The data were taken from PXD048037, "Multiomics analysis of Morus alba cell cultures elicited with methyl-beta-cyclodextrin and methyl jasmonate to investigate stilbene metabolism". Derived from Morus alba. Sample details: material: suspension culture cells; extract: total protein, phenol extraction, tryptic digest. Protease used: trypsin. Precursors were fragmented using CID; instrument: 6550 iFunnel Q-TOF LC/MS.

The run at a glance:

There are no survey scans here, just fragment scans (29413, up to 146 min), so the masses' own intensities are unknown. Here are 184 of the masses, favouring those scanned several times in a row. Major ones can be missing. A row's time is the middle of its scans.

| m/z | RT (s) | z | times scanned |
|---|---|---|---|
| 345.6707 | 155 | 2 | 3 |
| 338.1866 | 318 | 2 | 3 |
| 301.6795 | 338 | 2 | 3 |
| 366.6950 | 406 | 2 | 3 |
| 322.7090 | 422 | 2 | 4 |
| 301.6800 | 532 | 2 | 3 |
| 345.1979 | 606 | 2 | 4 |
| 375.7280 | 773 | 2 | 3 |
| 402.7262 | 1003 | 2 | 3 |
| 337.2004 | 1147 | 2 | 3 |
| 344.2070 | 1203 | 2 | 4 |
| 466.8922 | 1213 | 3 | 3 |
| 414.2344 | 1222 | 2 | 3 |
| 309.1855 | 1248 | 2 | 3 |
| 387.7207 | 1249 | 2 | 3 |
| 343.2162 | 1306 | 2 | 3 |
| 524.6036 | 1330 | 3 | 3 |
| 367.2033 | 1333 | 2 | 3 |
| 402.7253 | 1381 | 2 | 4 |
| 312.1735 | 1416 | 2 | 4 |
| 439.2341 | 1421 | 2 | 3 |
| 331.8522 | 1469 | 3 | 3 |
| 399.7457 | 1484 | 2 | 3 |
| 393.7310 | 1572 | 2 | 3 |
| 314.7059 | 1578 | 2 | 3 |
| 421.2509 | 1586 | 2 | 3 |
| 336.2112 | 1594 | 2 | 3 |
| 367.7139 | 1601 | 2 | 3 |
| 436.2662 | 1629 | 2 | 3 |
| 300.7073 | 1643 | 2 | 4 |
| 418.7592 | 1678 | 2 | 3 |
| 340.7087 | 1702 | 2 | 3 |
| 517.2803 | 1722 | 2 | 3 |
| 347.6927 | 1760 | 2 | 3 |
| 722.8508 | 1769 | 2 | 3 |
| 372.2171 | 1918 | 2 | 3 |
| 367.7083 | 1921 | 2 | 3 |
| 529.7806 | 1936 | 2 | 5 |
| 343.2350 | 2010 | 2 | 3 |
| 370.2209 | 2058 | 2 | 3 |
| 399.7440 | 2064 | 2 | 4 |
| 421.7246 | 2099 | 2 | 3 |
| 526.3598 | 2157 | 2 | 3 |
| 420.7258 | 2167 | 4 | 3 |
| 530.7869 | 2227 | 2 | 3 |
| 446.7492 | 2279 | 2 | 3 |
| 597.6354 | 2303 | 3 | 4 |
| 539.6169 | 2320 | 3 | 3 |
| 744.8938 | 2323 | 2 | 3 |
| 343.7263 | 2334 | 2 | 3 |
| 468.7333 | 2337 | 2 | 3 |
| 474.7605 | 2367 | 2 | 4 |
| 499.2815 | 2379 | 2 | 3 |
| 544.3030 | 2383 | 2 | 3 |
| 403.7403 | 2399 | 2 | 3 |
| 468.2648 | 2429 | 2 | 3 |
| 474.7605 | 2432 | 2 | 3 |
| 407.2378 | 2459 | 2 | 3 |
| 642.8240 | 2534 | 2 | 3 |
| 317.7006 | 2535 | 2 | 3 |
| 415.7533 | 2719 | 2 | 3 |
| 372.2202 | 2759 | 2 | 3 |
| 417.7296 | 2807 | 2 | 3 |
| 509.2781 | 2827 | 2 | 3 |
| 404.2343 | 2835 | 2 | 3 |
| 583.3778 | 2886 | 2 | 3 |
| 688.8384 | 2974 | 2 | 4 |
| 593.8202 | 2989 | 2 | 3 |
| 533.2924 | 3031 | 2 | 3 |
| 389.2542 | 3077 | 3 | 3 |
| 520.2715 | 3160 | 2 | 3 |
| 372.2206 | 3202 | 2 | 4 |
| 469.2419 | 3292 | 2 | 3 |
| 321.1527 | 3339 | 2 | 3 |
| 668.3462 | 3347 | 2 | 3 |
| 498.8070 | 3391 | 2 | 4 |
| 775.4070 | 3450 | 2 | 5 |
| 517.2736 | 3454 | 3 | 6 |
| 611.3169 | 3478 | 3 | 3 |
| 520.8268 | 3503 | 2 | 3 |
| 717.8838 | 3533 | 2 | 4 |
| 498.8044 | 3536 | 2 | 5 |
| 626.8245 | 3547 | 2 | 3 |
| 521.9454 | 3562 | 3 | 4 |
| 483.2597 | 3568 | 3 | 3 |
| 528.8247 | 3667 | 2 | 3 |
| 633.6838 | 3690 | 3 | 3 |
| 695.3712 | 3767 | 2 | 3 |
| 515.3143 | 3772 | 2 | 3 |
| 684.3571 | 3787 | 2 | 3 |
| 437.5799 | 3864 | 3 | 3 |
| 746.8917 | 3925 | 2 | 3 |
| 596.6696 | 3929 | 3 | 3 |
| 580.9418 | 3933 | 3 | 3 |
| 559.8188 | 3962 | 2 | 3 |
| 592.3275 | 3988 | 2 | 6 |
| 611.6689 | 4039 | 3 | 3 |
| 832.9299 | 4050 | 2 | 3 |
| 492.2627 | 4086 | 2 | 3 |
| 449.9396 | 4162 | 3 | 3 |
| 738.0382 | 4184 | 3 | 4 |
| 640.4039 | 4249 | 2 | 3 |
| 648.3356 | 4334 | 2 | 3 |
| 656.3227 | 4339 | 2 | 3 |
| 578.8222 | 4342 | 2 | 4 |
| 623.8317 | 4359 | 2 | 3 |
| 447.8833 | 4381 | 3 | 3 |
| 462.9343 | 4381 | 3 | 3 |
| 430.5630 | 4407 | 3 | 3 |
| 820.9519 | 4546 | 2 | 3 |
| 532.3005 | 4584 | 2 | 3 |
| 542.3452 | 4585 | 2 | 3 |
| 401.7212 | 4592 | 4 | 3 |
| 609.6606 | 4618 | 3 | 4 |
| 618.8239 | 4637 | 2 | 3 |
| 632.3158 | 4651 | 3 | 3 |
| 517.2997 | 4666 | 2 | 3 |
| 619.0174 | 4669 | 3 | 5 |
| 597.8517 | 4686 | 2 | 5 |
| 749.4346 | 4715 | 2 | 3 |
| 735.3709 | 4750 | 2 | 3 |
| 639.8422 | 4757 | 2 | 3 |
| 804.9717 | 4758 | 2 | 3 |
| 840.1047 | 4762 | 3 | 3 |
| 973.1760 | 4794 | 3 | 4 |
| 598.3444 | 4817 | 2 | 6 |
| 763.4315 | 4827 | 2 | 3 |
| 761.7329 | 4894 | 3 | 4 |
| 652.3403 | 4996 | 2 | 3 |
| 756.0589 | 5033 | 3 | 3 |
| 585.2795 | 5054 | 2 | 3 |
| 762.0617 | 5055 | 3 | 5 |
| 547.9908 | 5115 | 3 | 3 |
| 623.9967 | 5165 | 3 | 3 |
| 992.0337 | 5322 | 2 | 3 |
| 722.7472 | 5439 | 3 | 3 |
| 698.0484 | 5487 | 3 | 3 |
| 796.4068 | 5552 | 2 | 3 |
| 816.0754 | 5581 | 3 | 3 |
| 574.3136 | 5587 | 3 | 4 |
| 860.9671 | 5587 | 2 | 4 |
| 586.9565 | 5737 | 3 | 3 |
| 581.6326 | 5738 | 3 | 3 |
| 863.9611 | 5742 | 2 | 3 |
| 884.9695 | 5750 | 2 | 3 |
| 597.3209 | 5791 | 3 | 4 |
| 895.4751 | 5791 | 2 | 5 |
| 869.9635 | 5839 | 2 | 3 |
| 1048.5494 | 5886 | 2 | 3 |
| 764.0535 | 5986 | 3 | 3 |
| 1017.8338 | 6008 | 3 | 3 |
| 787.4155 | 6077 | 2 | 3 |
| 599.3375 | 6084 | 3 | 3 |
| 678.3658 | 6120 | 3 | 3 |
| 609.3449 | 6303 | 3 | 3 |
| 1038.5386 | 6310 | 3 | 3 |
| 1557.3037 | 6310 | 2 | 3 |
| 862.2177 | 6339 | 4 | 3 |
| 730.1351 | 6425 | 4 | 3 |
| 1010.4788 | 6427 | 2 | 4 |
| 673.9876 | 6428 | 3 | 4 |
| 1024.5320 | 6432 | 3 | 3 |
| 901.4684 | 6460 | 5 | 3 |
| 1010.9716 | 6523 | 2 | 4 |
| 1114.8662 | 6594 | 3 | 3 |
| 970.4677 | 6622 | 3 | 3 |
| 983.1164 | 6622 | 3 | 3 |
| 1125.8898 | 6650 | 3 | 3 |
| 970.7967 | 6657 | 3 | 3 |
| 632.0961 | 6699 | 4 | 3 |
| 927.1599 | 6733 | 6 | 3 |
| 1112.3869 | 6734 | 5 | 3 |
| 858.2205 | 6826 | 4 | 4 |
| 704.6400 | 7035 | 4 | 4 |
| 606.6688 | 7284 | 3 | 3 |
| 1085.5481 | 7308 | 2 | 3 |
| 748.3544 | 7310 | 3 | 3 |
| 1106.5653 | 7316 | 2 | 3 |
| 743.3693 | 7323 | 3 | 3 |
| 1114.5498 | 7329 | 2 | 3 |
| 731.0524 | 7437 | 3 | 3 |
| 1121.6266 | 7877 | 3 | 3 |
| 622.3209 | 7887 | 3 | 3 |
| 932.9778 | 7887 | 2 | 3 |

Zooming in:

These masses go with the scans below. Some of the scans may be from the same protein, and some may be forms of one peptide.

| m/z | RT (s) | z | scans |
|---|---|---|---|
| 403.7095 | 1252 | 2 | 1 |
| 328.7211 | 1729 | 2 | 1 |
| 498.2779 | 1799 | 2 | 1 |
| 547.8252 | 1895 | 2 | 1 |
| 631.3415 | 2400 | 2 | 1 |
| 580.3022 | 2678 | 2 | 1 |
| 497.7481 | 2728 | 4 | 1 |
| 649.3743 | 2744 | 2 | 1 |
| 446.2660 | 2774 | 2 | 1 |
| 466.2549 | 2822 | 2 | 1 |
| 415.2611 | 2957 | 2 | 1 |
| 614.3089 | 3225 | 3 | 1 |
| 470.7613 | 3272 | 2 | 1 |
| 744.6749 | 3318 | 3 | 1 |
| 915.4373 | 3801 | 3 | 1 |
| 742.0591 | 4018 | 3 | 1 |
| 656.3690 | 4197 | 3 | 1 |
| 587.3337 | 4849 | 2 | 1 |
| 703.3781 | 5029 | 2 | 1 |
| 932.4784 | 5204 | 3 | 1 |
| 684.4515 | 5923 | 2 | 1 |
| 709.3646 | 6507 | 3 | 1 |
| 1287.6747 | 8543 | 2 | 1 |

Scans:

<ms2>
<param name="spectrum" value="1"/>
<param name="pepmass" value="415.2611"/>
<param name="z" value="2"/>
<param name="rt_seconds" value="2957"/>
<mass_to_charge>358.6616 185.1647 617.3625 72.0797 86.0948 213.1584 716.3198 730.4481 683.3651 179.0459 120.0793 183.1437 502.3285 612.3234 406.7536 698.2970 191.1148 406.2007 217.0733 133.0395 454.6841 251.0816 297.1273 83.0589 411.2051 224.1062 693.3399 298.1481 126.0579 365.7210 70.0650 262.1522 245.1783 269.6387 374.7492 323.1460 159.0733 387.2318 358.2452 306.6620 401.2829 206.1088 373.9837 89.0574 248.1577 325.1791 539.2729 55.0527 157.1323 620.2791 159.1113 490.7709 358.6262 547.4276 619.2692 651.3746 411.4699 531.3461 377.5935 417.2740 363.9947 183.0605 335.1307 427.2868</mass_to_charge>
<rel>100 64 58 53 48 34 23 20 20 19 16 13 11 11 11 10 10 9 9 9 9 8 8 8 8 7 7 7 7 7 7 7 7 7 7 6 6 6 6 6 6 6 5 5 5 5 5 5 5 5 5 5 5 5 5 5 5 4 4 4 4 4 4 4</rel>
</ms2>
Peptide: VLDTILR
Reliability: 85%
Close rivals: none of these, 15%
From: Anthranilate phosphoribosyltransferase (L484_027694, W9RCP9, Morus notabilis)
Peak assignments: {"imm V": 72.0797, "imm L/I": 86.0948, "a2": 185.1647, "b2": 213.1584, "y6 2+": 365.7210, "y3": 401.2829, "p-NH3 2+": 406.7536, "y4": 502.3285, "y5": 617.3625, "y6": 730.4481}

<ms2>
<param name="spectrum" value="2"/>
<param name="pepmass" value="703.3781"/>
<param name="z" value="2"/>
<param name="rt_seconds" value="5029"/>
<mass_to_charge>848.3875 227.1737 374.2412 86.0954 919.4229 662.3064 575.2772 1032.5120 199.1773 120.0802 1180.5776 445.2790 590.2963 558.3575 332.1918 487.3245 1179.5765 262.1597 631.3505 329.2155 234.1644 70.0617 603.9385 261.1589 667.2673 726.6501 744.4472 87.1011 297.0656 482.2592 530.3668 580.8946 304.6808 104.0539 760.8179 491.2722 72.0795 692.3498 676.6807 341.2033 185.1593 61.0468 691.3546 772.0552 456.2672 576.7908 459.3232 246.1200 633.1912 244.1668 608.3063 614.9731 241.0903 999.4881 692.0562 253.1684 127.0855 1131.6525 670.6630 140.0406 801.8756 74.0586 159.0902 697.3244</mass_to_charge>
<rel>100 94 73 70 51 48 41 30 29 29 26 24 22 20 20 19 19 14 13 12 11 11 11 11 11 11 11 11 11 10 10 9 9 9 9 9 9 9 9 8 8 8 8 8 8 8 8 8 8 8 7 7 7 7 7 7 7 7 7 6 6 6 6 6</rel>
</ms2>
Peptide: IIFIAWSPDTSR
Reliability: 99%
Close rivals: none in contention
From: Actin-depolymerizing factor 2 (L484_025394, W9RCV0, Morus notabilis)
Peak assignments: {"imm T": 74.0586, "imm L/I": 86.0954, "imm F": 120.0802, "imm W": 159.0902, "a2": 199.1773, "b2": 227.1737, "int. IF": 261.1589, "b3": 374.2412, "int. IFIA": 445.2790, "b4": 487.3245, "a5": 530.3668, "b5": 558.3575, "y5": 575.2772, "y10 2+": 590.2963, "y6": 662.3064, "b6": 744.4472, "y7": 848.3875, "y8": 919.4229, "y9": 1032.5120, "y10": 1179.5765, "y10 isotope": 1180.5776}

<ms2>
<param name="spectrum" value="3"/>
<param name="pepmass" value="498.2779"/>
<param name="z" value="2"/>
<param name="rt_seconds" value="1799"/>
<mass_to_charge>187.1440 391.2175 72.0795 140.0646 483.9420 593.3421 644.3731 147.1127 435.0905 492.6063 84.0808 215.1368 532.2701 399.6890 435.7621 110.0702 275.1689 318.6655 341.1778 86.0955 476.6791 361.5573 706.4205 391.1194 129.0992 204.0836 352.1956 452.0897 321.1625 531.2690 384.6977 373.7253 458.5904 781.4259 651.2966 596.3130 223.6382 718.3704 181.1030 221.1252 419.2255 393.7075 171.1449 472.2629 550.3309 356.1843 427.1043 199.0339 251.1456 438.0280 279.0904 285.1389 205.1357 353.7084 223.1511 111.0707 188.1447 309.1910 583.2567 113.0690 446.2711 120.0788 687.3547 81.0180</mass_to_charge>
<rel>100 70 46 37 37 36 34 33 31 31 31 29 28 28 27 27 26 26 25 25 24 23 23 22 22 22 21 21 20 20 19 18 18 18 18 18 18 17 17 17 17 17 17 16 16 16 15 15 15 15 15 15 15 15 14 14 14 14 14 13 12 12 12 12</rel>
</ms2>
Peptide: TIHIPTGEK
Reliability: 85%
Close rivals: none of these, 15%
From: a variant or close relative of Aconitate hydratase (L484_001993, W9RLC6, Morus notabilis)
Peak assignments: {"imm K-NH3": 84.0808, "imm L/I": 86.0955, "imm H": 110.0702, "y1": 147.1127, "a2": 187.1440, "b2": 215.1368, "b3": 352.1956, "y7 2+": 391.2175, "y5": 531.2690, "y6": 644.3731, "y7": 781.4259}

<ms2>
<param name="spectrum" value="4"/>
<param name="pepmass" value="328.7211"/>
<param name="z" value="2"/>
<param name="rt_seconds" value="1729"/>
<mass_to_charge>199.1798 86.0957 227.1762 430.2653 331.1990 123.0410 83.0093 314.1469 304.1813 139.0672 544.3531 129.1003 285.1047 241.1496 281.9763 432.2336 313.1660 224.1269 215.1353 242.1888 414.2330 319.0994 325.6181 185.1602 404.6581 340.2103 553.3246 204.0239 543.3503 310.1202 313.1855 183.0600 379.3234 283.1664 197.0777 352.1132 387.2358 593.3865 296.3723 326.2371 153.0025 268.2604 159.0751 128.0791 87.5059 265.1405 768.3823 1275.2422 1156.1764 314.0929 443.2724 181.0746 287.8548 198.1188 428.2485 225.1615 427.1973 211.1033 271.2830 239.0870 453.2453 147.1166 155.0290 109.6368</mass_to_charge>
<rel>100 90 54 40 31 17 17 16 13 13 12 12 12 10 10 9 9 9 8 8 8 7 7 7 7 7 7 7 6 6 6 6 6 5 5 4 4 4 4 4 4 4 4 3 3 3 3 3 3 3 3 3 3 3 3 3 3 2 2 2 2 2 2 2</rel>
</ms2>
Peptide: no reliable match

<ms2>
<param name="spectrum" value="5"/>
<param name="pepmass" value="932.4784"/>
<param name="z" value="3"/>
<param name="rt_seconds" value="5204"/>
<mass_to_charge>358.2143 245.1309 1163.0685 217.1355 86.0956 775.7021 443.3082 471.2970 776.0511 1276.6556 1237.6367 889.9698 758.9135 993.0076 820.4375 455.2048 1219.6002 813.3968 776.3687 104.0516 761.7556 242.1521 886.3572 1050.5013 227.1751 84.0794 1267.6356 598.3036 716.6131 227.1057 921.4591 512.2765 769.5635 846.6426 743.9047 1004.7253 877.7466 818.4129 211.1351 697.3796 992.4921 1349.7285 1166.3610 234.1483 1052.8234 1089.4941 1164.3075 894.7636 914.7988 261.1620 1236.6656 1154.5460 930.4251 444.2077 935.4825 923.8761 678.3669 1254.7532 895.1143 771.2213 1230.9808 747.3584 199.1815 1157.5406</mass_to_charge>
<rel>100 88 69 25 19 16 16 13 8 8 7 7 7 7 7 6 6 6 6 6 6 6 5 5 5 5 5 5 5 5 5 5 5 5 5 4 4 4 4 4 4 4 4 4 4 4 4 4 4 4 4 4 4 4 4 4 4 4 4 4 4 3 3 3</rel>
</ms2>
Peptide: IMLLPEDNPNATHIMIATGTGVAPYR
Reliability: 90%
Close rivals: none in contention
From: Ferredoxin--NADP reductase, chloroplastic (L484_026009, W9R7S9, Morus notabilis)
Peak assignments: {"imm L/I": 86.0956, "imm M": 104.0516, "int. LL-CO": 199.1815, "a2": 217.1355, "int. LL": 227.1751, "b2": 245.1309, "b3": 358.2143, "b4": 471.2970, "y14 2+": 743.9047, "y8": 820.4375, "y18 2+": 935.4825, "y19 2+": 992.4921, "y22-NH3 2+": 1154.5460, "y22 2+": 1163.0685, "y23 2+": 1219.6002, "y24-NH3 2+": 1267.6356, "y13": 1349.7285}

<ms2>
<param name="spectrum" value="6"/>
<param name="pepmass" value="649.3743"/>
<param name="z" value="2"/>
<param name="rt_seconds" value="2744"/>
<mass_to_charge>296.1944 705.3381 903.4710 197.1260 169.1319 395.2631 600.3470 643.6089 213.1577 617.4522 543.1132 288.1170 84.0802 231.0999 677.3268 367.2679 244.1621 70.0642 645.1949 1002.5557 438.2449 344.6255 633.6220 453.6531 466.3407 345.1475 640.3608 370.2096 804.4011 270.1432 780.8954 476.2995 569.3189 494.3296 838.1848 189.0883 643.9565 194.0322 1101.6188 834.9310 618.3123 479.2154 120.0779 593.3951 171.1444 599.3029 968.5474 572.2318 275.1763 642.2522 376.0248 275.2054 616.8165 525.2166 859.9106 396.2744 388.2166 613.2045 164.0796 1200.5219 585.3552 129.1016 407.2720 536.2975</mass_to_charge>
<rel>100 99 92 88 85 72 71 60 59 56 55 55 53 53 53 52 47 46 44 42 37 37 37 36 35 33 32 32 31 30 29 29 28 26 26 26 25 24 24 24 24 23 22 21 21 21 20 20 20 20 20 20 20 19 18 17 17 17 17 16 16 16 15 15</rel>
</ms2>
Peptide: unassigned

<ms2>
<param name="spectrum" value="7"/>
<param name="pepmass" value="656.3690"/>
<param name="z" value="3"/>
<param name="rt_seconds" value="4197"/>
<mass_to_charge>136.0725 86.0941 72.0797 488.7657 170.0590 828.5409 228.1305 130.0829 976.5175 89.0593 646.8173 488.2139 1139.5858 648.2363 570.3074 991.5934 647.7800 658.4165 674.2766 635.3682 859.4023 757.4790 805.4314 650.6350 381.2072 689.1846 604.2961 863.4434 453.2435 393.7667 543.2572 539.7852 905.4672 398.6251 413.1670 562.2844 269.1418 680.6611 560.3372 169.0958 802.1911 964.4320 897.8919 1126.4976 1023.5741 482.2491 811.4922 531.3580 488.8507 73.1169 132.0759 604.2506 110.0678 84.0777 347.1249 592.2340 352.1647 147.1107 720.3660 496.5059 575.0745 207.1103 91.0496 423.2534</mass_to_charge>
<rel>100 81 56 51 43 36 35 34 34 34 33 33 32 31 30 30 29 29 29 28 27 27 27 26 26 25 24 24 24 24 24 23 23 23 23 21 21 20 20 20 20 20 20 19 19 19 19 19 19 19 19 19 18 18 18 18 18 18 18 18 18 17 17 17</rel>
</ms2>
Peptide: IAVHNEALGAYAVQK[+43.0058]IVK
Reliability: 20%
Close rivals: IAVHNEALGAYAVQKIVK[+43.0058], 10%; none of these, 70%
The site of the modification is ambiguous.
From: Single-stranded DNA-binding protein (L484_006897, W9S301, Morus notabilis), if the peptide is right
Peak assignments (best match): {"imm V": 72.0797, "imm L/I": 86.0941, "y1": 147.1107, "b9 2+": 453.2435, "b10 2+": 488.7657, "y10 2+": 560.3372, "y5": 658.4165, "y6": 757.4790, "y7-NH3": 811.4922, "y7": 828.5409, "b9": 905.4672, "b10": 976.5175, "y8": 991.5934, "b11": 1139.5858}

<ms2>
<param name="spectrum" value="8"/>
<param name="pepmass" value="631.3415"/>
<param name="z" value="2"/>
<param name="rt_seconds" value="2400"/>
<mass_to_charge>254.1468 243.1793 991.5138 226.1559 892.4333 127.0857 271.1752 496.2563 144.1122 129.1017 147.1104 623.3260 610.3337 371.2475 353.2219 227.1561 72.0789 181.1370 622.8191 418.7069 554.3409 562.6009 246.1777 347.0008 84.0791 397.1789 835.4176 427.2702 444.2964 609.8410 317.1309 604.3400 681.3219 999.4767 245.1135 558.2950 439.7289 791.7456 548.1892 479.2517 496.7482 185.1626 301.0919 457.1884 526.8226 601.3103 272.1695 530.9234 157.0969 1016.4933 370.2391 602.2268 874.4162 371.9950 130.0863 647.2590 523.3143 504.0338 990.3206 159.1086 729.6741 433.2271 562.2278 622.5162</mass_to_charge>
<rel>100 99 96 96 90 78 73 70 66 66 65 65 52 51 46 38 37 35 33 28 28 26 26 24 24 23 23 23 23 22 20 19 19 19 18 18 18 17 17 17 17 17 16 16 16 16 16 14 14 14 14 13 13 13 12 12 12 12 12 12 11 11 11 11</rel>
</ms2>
Peptide: K[+43.0058]VVGC[+57.0215]AC[+57.0215]VVVK
Reliability: 85%
Close rivals: none of these, 15%
From: 40S ribosomal protein S12 (L484_013506, W9R0I8, Morus notabilis)
Peak assignments: {"imm V": 72.0789, "imm K-NH3": 84.0791, "y1-H2O": 129.1017, "y1-NH3": 130.0863, "a1": 144.1122, "y1": 147.1104, "int. VG": 157.0969, "a2": 243.1793, "y2": 246.1777, "b2-NH3": 254.1468, "b2": 271.1752, "b3-NH3": 353.2219, "b3": 370.2391, "b4": 427.2702, "y9 2+": 496.2563, "b10 2+": 558.2950, "y5": 604.3400, "p-NH3 2+": 622.8191, "y7": 835.4176, "y8": 892.4333, "y9": 991.5138, "b9-NH3": 999.4767, "b9": 1016.4933}

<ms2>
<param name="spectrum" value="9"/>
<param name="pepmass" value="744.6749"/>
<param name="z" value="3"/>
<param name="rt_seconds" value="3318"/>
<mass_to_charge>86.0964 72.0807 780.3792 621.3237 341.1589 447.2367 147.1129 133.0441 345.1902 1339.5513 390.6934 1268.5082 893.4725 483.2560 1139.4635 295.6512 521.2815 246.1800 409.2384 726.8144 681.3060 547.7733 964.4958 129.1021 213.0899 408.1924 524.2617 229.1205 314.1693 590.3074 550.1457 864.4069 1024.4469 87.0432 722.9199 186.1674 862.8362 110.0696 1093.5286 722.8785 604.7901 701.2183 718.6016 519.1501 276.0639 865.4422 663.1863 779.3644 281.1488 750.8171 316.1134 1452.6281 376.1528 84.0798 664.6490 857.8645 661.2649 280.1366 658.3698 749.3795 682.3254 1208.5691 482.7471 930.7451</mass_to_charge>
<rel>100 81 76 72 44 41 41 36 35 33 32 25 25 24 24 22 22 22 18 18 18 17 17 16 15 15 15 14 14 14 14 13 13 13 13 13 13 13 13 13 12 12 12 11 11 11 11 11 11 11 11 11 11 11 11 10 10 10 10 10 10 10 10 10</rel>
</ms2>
Peptide: HAAQLC[+57.0215]VLAEDC[+57.0215]DQPDYVK
Reliability: 99%
Close rivals: none in contention
From: 40S ribosomal protein S12 (L484_013506, W9R0I8, Morus notabilis)
Peak assignments: {"imm V": 72.0807, "imm K-NH3": 84.0798, "imm L/I": 86.0964, "imm H": 110.0696, "y1-H2O": 129.1021, "imm C(cam)": 133.0441, "y1": 147.1129, "y2": 246.1800, "int. DC[+57.0215]": 276.0639, "b3": 280.1366, "int. LAE": 314.1693, "int. AED": 316.1134, "b6 2+": 341.1589, "b7 2+": 390.6934, "b4": 408.1924, "y3": 409.2384, "b8 2+": 447.2367, "b9 2+": 482.7471, "int. DC[+57.0215]DQ": 519.1501, "b5": 521.2815, "y4": 524.2617, "b11 2+": 604.7901, "y5": 621.3237, "y11-H2O 2+": 661.2649, "b6": 681.3060, "y12 2+": 726.8144, "y6": 749.3795, "b7": 780.3792, "y7": 864.4069, "b8": 893.4725, "b9": 964.4958, "y8": 1024.4469, "b10": 1093.5286, "y9": 1139.4635, "b11": 1208.5691, "y10": 1268.5082, "y11": 1339.5513, "y12": 1452.6281}

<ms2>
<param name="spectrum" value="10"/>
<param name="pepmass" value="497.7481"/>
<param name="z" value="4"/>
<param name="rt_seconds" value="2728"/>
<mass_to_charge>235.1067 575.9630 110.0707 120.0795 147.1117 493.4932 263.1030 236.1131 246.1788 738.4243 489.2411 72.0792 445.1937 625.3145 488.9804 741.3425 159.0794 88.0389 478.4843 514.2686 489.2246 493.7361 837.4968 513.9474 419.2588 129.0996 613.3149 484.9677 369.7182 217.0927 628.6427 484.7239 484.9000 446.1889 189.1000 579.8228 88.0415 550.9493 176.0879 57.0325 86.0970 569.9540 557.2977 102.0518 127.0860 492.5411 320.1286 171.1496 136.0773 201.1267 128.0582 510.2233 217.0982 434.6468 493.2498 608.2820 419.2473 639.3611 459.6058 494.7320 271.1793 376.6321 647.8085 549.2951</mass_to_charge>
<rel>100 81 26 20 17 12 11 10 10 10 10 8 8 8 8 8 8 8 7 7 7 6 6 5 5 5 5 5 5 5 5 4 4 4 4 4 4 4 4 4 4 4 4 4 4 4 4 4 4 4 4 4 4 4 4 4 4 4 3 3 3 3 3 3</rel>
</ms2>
Peptide: DFGEDHEALHVVQQHVK
Reliability: 99%
Close rivals: none in contention
From: 40S ribosomal protein S12 (L484_013506, W9R0I8, Morus notabilis)
Peak assignments: {"imm V": 72.0792, "imm L/I": 86.0970, "a1": 88.0389, "imm H": 110.0707, "imm F": 120.0795, "y1": 147.1117, "a2": 235.1067, "y2": 246.1788, "b2": 263.1030, "b3": 320.1286, "y6 2+": 369.7182, "y7 2+": 419.2473, "p-H2O 4+": 493.2498, "p-NH3 4+": 493.4932, "y13 3+": 513.9474, "y15 3+": 575.9630, "y5": 639.3611, "y6": 738.4243, "y7": 837.4968}

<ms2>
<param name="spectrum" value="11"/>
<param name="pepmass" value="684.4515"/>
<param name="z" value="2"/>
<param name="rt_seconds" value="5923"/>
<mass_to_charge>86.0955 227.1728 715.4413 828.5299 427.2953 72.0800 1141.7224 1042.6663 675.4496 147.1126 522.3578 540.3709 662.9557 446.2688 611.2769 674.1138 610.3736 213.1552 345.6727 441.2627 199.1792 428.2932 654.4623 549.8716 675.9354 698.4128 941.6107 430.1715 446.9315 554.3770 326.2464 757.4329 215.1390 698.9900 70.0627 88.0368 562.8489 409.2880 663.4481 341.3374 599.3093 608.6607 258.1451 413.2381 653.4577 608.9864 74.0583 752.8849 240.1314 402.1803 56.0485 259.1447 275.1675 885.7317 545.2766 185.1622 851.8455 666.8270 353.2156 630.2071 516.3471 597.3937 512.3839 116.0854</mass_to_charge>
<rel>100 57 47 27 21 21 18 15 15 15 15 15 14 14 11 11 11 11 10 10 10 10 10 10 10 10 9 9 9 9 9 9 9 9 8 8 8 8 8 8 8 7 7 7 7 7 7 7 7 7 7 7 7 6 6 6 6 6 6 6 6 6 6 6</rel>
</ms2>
Peptide: ILVTLLGVLK[+43.0058]QK
Reliability: 45%
Close rivals: ILVTLIGVLK[+43.0058]QK, 45%
I/L variants: identical fragment masses.
From: Acetyl-CoA acetyltransferase 1 (AACT1, A0A1D8KVU8, Morus alba)
Peak assignments (best match): {"imm V": 72.0800, "imm T": 74.0583, "imm L/I": 86.0955, "y1": 147.1126, "a2": 199.1792, "int. TL": 215.1390, "b2": 227.1728, "y2-NH3": 258.1451, "y2": 275.1675, "b3": 326.2464, "b4-H2O": 409.2880, "b4": 427.2953, "y3": 446.2688, "b5-H2O": 522.3578, "b5": 540.3709, "y10-NH3 2+": 562.8489, "b6": 653.4577, "p-H2O 2+": 675.4496, "p-NH3 2+": 675.9354, "y6-NH3": 698.4128, "y6": 715.4413, "y7": 828.5299, "y8": 941.6107, "y9": 1042.6663, "y10": 1141.7224}

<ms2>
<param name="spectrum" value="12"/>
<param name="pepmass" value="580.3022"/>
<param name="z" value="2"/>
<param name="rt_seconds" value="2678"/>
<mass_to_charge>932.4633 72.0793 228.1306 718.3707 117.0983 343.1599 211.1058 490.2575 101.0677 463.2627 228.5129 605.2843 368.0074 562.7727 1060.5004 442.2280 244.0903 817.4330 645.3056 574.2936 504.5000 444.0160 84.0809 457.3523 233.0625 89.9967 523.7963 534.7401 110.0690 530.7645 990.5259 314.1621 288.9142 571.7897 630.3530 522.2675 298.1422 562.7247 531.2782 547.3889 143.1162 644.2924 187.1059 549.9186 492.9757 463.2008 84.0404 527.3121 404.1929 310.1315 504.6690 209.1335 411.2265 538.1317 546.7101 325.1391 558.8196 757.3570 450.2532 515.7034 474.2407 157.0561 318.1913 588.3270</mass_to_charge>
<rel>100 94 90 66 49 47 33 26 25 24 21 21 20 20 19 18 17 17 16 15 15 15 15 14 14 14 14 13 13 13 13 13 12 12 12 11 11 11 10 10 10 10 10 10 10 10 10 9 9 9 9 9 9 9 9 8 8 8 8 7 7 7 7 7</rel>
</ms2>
Peptide: VQDVLDSVER
Reliability: 99%
Close rivals: none in contention
From: diaminopimelate decarboxylase (L484_008751, W9RRC0, Morus notabilis)
Peak assignments: {"imm V": 72.0793, "int. SV": 187.1059, "b2-NH3": 211.1058, "b2": 228.1306, "int. QD": 244.0903, "b3": 343.1599, "b4": 442.2280, "y4": 490.2575, "y9 2+": 530.7645, "p-NH3 2+": 571.7897, "y5": 605.2843, "y6": 718.3707, "y7": 817.4330, "y8": 932.4633}

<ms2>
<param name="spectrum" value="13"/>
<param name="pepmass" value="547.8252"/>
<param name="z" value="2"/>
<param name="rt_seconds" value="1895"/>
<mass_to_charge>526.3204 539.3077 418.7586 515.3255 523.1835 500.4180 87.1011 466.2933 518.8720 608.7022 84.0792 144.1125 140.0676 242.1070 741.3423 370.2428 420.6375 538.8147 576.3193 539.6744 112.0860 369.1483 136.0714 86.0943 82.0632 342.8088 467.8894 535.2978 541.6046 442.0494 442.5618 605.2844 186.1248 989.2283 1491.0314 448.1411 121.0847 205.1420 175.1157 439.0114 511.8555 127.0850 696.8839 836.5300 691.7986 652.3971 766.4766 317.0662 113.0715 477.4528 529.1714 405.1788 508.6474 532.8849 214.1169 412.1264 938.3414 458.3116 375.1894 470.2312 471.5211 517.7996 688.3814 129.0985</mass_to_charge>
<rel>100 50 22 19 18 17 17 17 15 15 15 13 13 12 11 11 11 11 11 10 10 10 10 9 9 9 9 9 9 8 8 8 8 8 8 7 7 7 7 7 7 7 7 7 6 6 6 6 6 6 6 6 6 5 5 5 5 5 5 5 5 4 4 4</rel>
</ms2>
Peptide: K[+43.0058]SLAHGGLIR
Reliability: 45%
Close rivals: none of these, 55%
From: 40S ribosomal protein S12 (L484_013506, W9R0I8, Morus notabilis), if the peptide is right
Peak assignments: {"imm L/I": 86.0943, "imm R-NH3": 112.0860, "a1": 144.1125, "y1": 175.1157, "y8 2+": 418.7586, "y4": 458.3116, "y5": 515.3255, "p-H2O 2+": 538.8147, "p-NH3 2+": 539.3077, "y6": 652.3971}

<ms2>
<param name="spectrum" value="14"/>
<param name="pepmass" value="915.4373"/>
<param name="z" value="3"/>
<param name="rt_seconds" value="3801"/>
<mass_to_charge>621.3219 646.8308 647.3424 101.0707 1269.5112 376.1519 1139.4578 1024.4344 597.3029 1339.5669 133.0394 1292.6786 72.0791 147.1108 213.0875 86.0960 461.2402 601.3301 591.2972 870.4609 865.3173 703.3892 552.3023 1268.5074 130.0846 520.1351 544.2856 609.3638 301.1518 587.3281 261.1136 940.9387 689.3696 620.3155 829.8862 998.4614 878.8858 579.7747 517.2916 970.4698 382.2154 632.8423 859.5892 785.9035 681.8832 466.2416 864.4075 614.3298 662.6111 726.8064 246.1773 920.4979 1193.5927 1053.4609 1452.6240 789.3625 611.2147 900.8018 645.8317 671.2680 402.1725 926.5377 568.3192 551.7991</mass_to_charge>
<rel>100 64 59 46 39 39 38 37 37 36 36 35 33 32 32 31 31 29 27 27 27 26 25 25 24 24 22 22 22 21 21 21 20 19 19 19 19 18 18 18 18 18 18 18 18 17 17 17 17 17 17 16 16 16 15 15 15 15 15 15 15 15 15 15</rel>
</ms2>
Peptide: [+43.0058]-VIEKHAAQLC[+57.0215]VLAEDC[+57.0215]DQPDYVK
Reliability: 30%
Close rivals: VIEK[+43.0058]HAAQLC[+57.0215]VLAEDC[+57.0215]DQPDYVK, 10%; none of these, 60%
The site of the modification is ambiguous.
From: 40S ribosomal protein S12 (L484_013506, W9R0I8, Morus notabilis), if the peptide is right
Peak assignments (best match): {"imm V": 72.0791, "imm L/I": 86.0960, "imm Q": 101.0707, "y1-NH3": 130.0846, "y1": 147.1108, "int. PD": 213.0875, "y2": 246.1773, "int. EKHA": 466.2416, "b9 2+": 517.2916, "int. EDC[+57.0215]D": 520.1351, "b10 2+": 597.3029, "y5": 621.3219, "b11 2+": 646.8308, "b12 2+": 703.3892, "y12 2+": 726.8064, "y7": 864.4075, "b8": 920.4979, "b16 2+": 940.9387, "b17 2+": 998.4614, "y8": 1024.4344, "y9": 1139.4578, "b10": 1193.5927, "y10": 1268.5074, "b11": 1292.6786, "y11": 1339.5669, "y12": 1452.6240}

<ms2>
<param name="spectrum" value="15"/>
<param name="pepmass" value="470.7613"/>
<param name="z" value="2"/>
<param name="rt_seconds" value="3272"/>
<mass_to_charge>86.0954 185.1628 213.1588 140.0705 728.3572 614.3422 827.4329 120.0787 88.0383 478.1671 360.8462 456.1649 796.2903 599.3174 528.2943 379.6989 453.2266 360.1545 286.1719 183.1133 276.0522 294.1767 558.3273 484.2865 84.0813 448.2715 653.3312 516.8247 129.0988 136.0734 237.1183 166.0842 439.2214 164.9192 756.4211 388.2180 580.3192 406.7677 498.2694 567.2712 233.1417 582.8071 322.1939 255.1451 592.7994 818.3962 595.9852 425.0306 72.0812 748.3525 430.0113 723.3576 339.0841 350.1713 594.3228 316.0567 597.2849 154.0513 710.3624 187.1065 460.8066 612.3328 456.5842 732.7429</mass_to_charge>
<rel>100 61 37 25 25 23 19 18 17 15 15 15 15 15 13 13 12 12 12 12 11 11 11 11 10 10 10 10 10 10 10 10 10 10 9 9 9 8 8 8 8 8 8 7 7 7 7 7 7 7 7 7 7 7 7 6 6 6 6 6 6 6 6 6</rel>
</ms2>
Peptide: IVETFGFK
Reliability: 98%
Close rivals: none in contention
From: UMP-CMP kinase (L484_000941, W9RMK2, Morus notabilis)
Peak assignments: {"imm V": 72.0812, "imm K-NH3": 84.0813, "imm L/I": 86.0954, "imm F": 120.0787, "a2": 185.1628, "b2": 213.1588, "y2": 294.1767, "y4": 498.2694, "y5": 599.3174, "y6": 728.3572, "y7": 827.4329}

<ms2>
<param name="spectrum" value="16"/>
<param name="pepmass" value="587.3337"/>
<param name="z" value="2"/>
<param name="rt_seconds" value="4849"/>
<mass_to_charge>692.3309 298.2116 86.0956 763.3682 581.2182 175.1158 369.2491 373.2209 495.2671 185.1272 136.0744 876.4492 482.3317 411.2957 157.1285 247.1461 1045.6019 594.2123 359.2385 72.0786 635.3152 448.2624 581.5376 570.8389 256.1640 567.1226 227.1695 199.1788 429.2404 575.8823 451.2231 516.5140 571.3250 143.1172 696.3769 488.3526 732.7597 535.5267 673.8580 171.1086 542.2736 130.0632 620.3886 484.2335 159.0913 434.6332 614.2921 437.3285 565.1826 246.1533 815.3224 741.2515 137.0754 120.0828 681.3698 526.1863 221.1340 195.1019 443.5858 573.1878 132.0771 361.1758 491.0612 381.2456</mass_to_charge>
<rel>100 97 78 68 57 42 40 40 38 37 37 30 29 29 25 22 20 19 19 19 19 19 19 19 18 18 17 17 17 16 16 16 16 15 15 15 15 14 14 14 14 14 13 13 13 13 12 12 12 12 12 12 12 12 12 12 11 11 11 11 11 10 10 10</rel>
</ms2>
Peptide: LALLAGFDPTR
Reliability: 99%
Close rivals: none in contention
From: diaminopimelate decarboxylase (L484_008751, W9RRC0, Morus notabilis)
Peak assignments: {"imm L/I": 86.0956, "imm F": 120.0828, "y1": 175.1158, "b2": 185.1272, "b3": 298.2116, "int. ALLA": 369.2491, "y3": 373.2209, "b4": 411.2957, "b5": 482.3317, "y9 2+": 495.2671, "y5": 635.3152, "y6": 692.3309, "y7": 763.3682, "y8": 876.4492}

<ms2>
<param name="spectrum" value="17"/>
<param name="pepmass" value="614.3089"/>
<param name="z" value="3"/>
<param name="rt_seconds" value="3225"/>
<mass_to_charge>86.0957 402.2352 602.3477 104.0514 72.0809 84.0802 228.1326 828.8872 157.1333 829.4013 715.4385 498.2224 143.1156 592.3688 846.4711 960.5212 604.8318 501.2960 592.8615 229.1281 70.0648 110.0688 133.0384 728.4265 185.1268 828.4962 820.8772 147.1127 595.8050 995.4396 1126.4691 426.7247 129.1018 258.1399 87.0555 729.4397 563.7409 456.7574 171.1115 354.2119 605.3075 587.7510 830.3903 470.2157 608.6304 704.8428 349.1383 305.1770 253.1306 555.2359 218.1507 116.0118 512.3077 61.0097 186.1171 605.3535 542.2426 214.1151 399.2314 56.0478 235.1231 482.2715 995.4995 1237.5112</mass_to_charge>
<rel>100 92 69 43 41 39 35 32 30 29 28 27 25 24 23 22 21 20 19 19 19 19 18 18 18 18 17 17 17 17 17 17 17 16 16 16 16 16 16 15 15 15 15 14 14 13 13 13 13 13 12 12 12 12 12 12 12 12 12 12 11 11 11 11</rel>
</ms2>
Peptide: ALC[+57.0215]ADHNVNMLTVPSAK
Reliability: 99%
Close rivals: none in contention
From: 40S ribosomal protein S12 (L484_013506, W9R0I8, Morus notabilis)
Peak assignments: {"imm P": 70.0648, "imm V": 72.0809, "imm K-NH3": 84.0802, "imm L/I": 86.0957, "imm N": 87.0555, "imm M": 104.0514, "imm H": 110.0688, "y1-H2O": 129.1018, "y1": 147.1127, "a2": 157.1333, "b2": 185.1268, "y2": 218.1507, "y3": 305.1770, "y4": 402.2352, "b9 2+": 498.2224, "y5": 501.2960, "b10-NH3 2+": 555.2359, "b10 2+": 563.7409, "y6": 602.3477, "p-NH3 3+": 608.6304, "y13-NH3 2+": 704.8428, "y7": 715.4385, "y15 2+": 828.8872, "y8": 846.4711, "y9": 960.5212, "b9": 995.4396, "b10": 1126.4691}

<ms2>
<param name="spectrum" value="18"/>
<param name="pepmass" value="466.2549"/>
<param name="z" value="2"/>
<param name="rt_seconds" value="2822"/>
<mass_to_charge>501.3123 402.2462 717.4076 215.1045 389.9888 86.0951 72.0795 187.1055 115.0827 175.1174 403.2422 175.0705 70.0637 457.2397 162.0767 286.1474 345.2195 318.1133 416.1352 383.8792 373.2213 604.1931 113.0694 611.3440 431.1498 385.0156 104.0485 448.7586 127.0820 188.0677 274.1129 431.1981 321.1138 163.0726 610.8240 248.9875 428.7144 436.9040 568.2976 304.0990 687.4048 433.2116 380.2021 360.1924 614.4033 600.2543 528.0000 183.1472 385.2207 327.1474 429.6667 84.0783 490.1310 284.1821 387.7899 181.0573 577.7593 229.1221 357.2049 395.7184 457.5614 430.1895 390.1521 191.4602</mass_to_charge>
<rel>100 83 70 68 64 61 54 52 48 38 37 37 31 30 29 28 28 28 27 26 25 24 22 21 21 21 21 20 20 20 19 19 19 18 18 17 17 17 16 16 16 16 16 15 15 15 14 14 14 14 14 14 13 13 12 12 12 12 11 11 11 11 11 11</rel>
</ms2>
Peptide: DVCIVGVAR
Reliability: 99%
Close rivals: none in contention
From: Acetyl-CoA acetyltransferase 1 (AACT1, A0A1D8KVU8, Morus alba)
Peak assignments: {"imm V": 72.0795, "imm L/I": 86.0951, "y1": 175.1174, "a2": 187.1055, "b2": 215.1045, "b3": 318.1133, "y3": 345.2195, "y4-NH3": 385.2207, "y4": 402.2462, "b4": 431.1981, "y5": 501.3123, "y6": 614.4033, "y7": 717.4076}

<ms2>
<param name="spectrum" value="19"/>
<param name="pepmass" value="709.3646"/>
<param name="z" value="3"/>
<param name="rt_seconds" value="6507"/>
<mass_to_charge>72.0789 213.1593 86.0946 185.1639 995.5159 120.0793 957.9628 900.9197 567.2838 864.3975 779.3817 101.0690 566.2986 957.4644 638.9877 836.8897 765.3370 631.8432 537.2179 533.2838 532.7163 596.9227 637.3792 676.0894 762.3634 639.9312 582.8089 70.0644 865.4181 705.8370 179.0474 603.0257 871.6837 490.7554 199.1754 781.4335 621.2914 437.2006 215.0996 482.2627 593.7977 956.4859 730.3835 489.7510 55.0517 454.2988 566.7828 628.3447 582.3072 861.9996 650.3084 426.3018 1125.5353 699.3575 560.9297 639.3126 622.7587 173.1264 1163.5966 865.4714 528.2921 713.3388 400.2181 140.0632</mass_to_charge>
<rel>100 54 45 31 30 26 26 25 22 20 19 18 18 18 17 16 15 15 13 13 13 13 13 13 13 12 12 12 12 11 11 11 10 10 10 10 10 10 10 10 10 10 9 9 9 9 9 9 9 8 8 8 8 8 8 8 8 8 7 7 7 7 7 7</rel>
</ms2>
Peptide: no confident match

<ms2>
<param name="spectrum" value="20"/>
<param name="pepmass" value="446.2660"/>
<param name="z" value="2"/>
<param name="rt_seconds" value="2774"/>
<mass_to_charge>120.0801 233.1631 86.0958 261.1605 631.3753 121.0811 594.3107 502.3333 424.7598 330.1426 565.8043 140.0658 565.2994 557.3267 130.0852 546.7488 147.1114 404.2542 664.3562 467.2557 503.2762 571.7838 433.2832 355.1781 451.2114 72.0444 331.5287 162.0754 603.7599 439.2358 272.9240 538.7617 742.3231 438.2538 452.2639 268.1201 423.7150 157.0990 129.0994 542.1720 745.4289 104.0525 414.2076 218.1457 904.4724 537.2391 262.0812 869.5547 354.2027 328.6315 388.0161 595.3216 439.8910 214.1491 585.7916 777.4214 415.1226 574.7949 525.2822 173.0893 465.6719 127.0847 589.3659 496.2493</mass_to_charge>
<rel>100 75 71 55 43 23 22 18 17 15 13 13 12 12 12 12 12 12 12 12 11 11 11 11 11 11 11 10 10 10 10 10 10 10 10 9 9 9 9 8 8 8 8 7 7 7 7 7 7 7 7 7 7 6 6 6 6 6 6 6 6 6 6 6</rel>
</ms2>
Peptide: FLELK[+43.0058]AK
Reliability: 90%
Close rivals: none in contention
From: Actin-depolymerizing factor 2 (L484_025394, W9RCV0, Morus notabilis)
Peak assignments: {"imm L/I": 86.0958, "imm F": 120.0801, "y1-NH3": 130.0852, "y1": 147.1114, "y2": 218.1457, "a2": 233.1631, "b2": 261.1605, "y4": 502.3333, "y5": 631.3753, "b6": 745.4289}

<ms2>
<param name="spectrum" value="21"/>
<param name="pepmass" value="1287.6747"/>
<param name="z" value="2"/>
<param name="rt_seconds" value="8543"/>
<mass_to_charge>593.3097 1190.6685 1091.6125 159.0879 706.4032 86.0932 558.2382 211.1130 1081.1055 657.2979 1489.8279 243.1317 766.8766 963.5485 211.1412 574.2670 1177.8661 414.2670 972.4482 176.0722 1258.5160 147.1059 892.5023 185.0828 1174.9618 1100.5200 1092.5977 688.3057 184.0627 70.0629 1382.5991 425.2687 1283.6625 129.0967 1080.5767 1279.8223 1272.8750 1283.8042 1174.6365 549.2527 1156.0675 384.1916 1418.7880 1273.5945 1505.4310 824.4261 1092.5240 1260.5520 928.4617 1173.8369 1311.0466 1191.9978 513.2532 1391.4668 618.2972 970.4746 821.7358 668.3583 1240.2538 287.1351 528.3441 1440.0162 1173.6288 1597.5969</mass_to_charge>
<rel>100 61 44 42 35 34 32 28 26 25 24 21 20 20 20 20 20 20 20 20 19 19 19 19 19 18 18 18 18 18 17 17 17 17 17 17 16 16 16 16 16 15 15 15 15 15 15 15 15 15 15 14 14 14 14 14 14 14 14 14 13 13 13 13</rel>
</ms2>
Peptide: DIWPTTEEIAEVVQASVLPAMFK
Reliability: 90%
Close rivals: none in contention
From: Aconitate hydratase (L484_001993, W9RLC6, Morus notabilis)
Peak assignments: {"imm P": 70.0629, "b2-H2O": 211.1130, "y5": 593.3097, "y6": 706.4032, "y8": 892.5023, "y9": 963.5485, "b8": 972.4482, "y20 2+": 1080.5767, "y10": 1091.6125, "y21 2+": 1173.6288, "y11": 1190.6685, "y13": 1418.7880, "y14": 1489.8279}

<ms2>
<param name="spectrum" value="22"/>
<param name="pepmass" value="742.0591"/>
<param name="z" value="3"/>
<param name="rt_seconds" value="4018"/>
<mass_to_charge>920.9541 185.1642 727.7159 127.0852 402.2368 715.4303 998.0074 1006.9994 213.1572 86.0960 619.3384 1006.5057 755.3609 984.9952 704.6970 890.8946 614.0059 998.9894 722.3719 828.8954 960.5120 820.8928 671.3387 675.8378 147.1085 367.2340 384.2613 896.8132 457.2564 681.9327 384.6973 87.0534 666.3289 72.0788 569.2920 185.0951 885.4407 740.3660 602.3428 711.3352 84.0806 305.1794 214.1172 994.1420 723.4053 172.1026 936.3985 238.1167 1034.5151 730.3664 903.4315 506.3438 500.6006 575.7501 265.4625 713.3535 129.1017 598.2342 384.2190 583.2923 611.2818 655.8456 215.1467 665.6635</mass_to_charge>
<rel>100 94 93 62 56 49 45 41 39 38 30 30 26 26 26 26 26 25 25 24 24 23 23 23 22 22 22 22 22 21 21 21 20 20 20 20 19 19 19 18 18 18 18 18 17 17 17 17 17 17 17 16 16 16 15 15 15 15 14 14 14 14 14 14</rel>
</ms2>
Against scan 17, this peptide measures about 383.25 Da heavier. Recurring here: scan 17's y3, y4, y6, y7, y9 and y15 2+. Shifted by that mass, divided by the ion's charge: that scan's b10 2+ to 755.3609 (b13 2+ here).
Peptide: LVK[+43.0058]ALC[+57.0215]ADHNVNMLTVPSAK
Reliability: 90%
Close rivals: none in contention
From: 40S ribosomal protein S12 (L484_013506, W9R0I8, Morus notabilis)
Peak assignments: {"imm V": 72.0788, "imm K-NH3": 84.0806, "imm L/I": 86.0960, "y1-H2O": 129.1017, "a2": 185.1642, "b2": 213.1572, "int. NV": 214.1172, "y3": 305.1794, "b3-NH3": 367.2340, "y4-H2O": 384.2190, "b3": 384.2613, "y4": 402.2368, "b10 2+": 583.2923, "y6": 602.3428, "y12 2+": 655.8456, "y18 3+": 671.3387, "y13 2+": 713.3535, "y7": 715.4303, "y14-NH3 2+": 740.3660, "b13 2+": 755.3609, "y15 2+": 828.8954, "y16 2+": 885.4407, "y17 2+": 920.9541, "y9": 960.5120, "y18-NH3 2+": 998.0074, "y18 2+": 1006.5057, "y18 2+ isotope": 1006.9994, "b9-NH3": 1034.5151}

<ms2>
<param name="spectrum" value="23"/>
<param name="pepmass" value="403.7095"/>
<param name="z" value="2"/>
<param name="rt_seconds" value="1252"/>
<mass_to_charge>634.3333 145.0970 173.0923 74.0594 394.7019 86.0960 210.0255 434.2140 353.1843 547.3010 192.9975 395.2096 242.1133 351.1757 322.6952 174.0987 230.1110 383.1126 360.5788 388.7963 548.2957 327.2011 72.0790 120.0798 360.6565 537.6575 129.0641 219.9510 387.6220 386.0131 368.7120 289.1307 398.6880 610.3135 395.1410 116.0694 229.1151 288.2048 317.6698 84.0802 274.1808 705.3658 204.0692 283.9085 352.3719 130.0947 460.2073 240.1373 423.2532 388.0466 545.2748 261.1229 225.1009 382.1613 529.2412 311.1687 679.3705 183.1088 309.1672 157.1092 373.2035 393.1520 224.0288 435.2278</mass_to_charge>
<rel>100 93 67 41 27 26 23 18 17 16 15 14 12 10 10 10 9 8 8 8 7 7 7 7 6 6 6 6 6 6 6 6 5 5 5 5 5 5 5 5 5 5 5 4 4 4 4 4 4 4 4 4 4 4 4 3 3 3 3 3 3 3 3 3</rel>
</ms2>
Peptide: TASLC[+57.0215]VR
Reliability: 80%
Close rivals: none of these, 20%
From: Ferredoxin--NADP reductase, chloroplastic (L484_026009, W9R7S9, Morus notabilis), if the peptide is right
Peak assignments: {"imm V": 72.0790, "a1": 74.0594, "imm L/I": 86.0960, "a2": 145.0970, "y1-H2O": 157.1092, "b2": 173.0923, "b3-H2O": 242.1133, "y2": 274.1808, "y5 2+": 317.6698, "y6 2+": 353.1843, "b4": 373.2035, "p-H2O 2+": 394.7019, "y3": 434.2140, "y4": 547.3010, "y5": 634.3333, "y6": 705.3658}

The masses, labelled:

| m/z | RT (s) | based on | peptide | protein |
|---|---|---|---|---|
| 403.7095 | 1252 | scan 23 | TASLC[+57.0215]VR (uncertain) | Ferredoxin--NADP reductase, chloroplastic (W9R7S9), if the peptide is right |
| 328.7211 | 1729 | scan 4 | unknown | - |
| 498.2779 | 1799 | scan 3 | TIHIPTGEK | a variant or close relative of Aconitate hydratase (W9RLC6) |
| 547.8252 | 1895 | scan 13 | K[+43.0058]SLAHGGLIR (only a guess) | 40S ribosomal protein S12 (W9R0I8), if the peptide is right |
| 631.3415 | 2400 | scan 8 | K[+43.0058]VVGC[+57.0215]AC[+57.0215]VVVK | 40S ribosomal protein S12 (W9R0I8) |
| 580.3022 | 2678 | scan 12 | VQDVLDSVER | diaminopimelate decarboxylase (W9RRC0) |
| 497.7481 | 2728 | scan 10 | DFGEDHEALHVVQQHVK | 40S ribosomal protein S12 (W9R0I8) |
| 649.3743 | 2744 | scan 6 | unknown | - |
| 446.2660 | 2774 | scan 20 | FLELK[+43.0058]AK | Actin-depolymerizing factor 2 (W9RCV0) |
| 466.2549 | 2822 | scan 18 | DVCIVGVAR | AACT1 |
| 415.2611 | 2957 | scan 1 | VLDTILR | Anthranilate phosphoribosyltransferase (W9RCP9) |
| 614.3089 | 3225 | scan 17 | ALC[+57.0215]ADHNVNMLTVPSAK | 40S ribosomal protein S12 (W9R0I8) |
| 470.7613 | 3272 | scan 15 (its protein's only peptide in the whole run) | IVETFGFK | UMP-CMP kinase (W9RMK2) (rests on one peptide) |
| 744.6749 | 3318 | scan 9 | HAAQLC[+57.0215]VLAEDC[+57.0215]DQPDYVK | 40S ribosomal protein S12 (W9R0I8) |
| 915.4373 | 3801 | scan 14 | [+43.0058]-VIEKHAAQLC[+57.0215]VLAEDC[+57.0215]DQPDYVK (only a guess) | 40S ribosomal protein S12 (W9R0I8), if the peptide is right |
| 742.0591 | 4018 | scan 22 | LVK[+43.0058]ALC[+57.0215]ADHNVNMLTVPSAK | 40S ribosomal protein S12 (W9R0I8) |
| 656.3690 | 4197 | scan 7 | IAVHNEALGAYAVQK[+43.0058]IVK (only a guess) | Single-stranded DNA-binding protein (W9S301), if the peptide is right |
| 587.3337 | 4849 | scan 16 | LALLAGFDPTR | diaminopimelate decarboxylase (W9RRC0) |
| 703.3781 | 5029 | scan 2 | IIFIAWSPDTSR | Actin-depolymerizing factor 2 (W9RCV0) |
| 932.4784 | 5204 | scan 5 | IMLLPEDNPNATHIMIATGTGVAPYR | Ferredoxin--NADP reductase, chloroplastic (W9R7S9) |
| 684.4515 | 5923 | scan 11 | ILVTLLGVLK[+43.0058]QK (I or L uncertain) | AACT1 |
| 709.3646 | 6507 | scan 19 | unknown | - |
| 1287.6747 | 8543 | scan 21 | DIWPTTEEIAEVVQASVLPAMFK | Aconitate hydratase (W9RLC6) |

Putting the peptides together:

- Scans 2 and 20: 2 peptides of Actin-depolymerizing factor 2 (L484_025394, W9RCV0, Morus notabilis). These scans cover residues 38-44 and 105-116 of its 159 residues.
- Scans 3 and 21: 2 peptides of Aconitate hydratase (L484_001993, W9RLC6, Morus notabilis) or of its close relatives.
- Scans 8, 9, 10, 17 and 22: 5 peptides of 40S ribosomal protein S12 (L484_013506, W9R0I8, Morus notabilis). These scans cover residues 55-93 and 112-139 of its 141 residues. Scans 13 and 14 may belong here too.
- Scans 11 and 18: 2 peptides of Acetyl-CoA acetyltransferase 1 (AACT1, A0A1D8KVU8, Morus alba). These scans cover residues 12-20 and 368-379 of its 403 residues.
- Scans 12 and 16: 2 peptides of diaminopimelate decarboxylase (L484_008751, W9RRC0, Morus notabilis). These scans cover residues 81-90 and 152-162 of its 530 residues.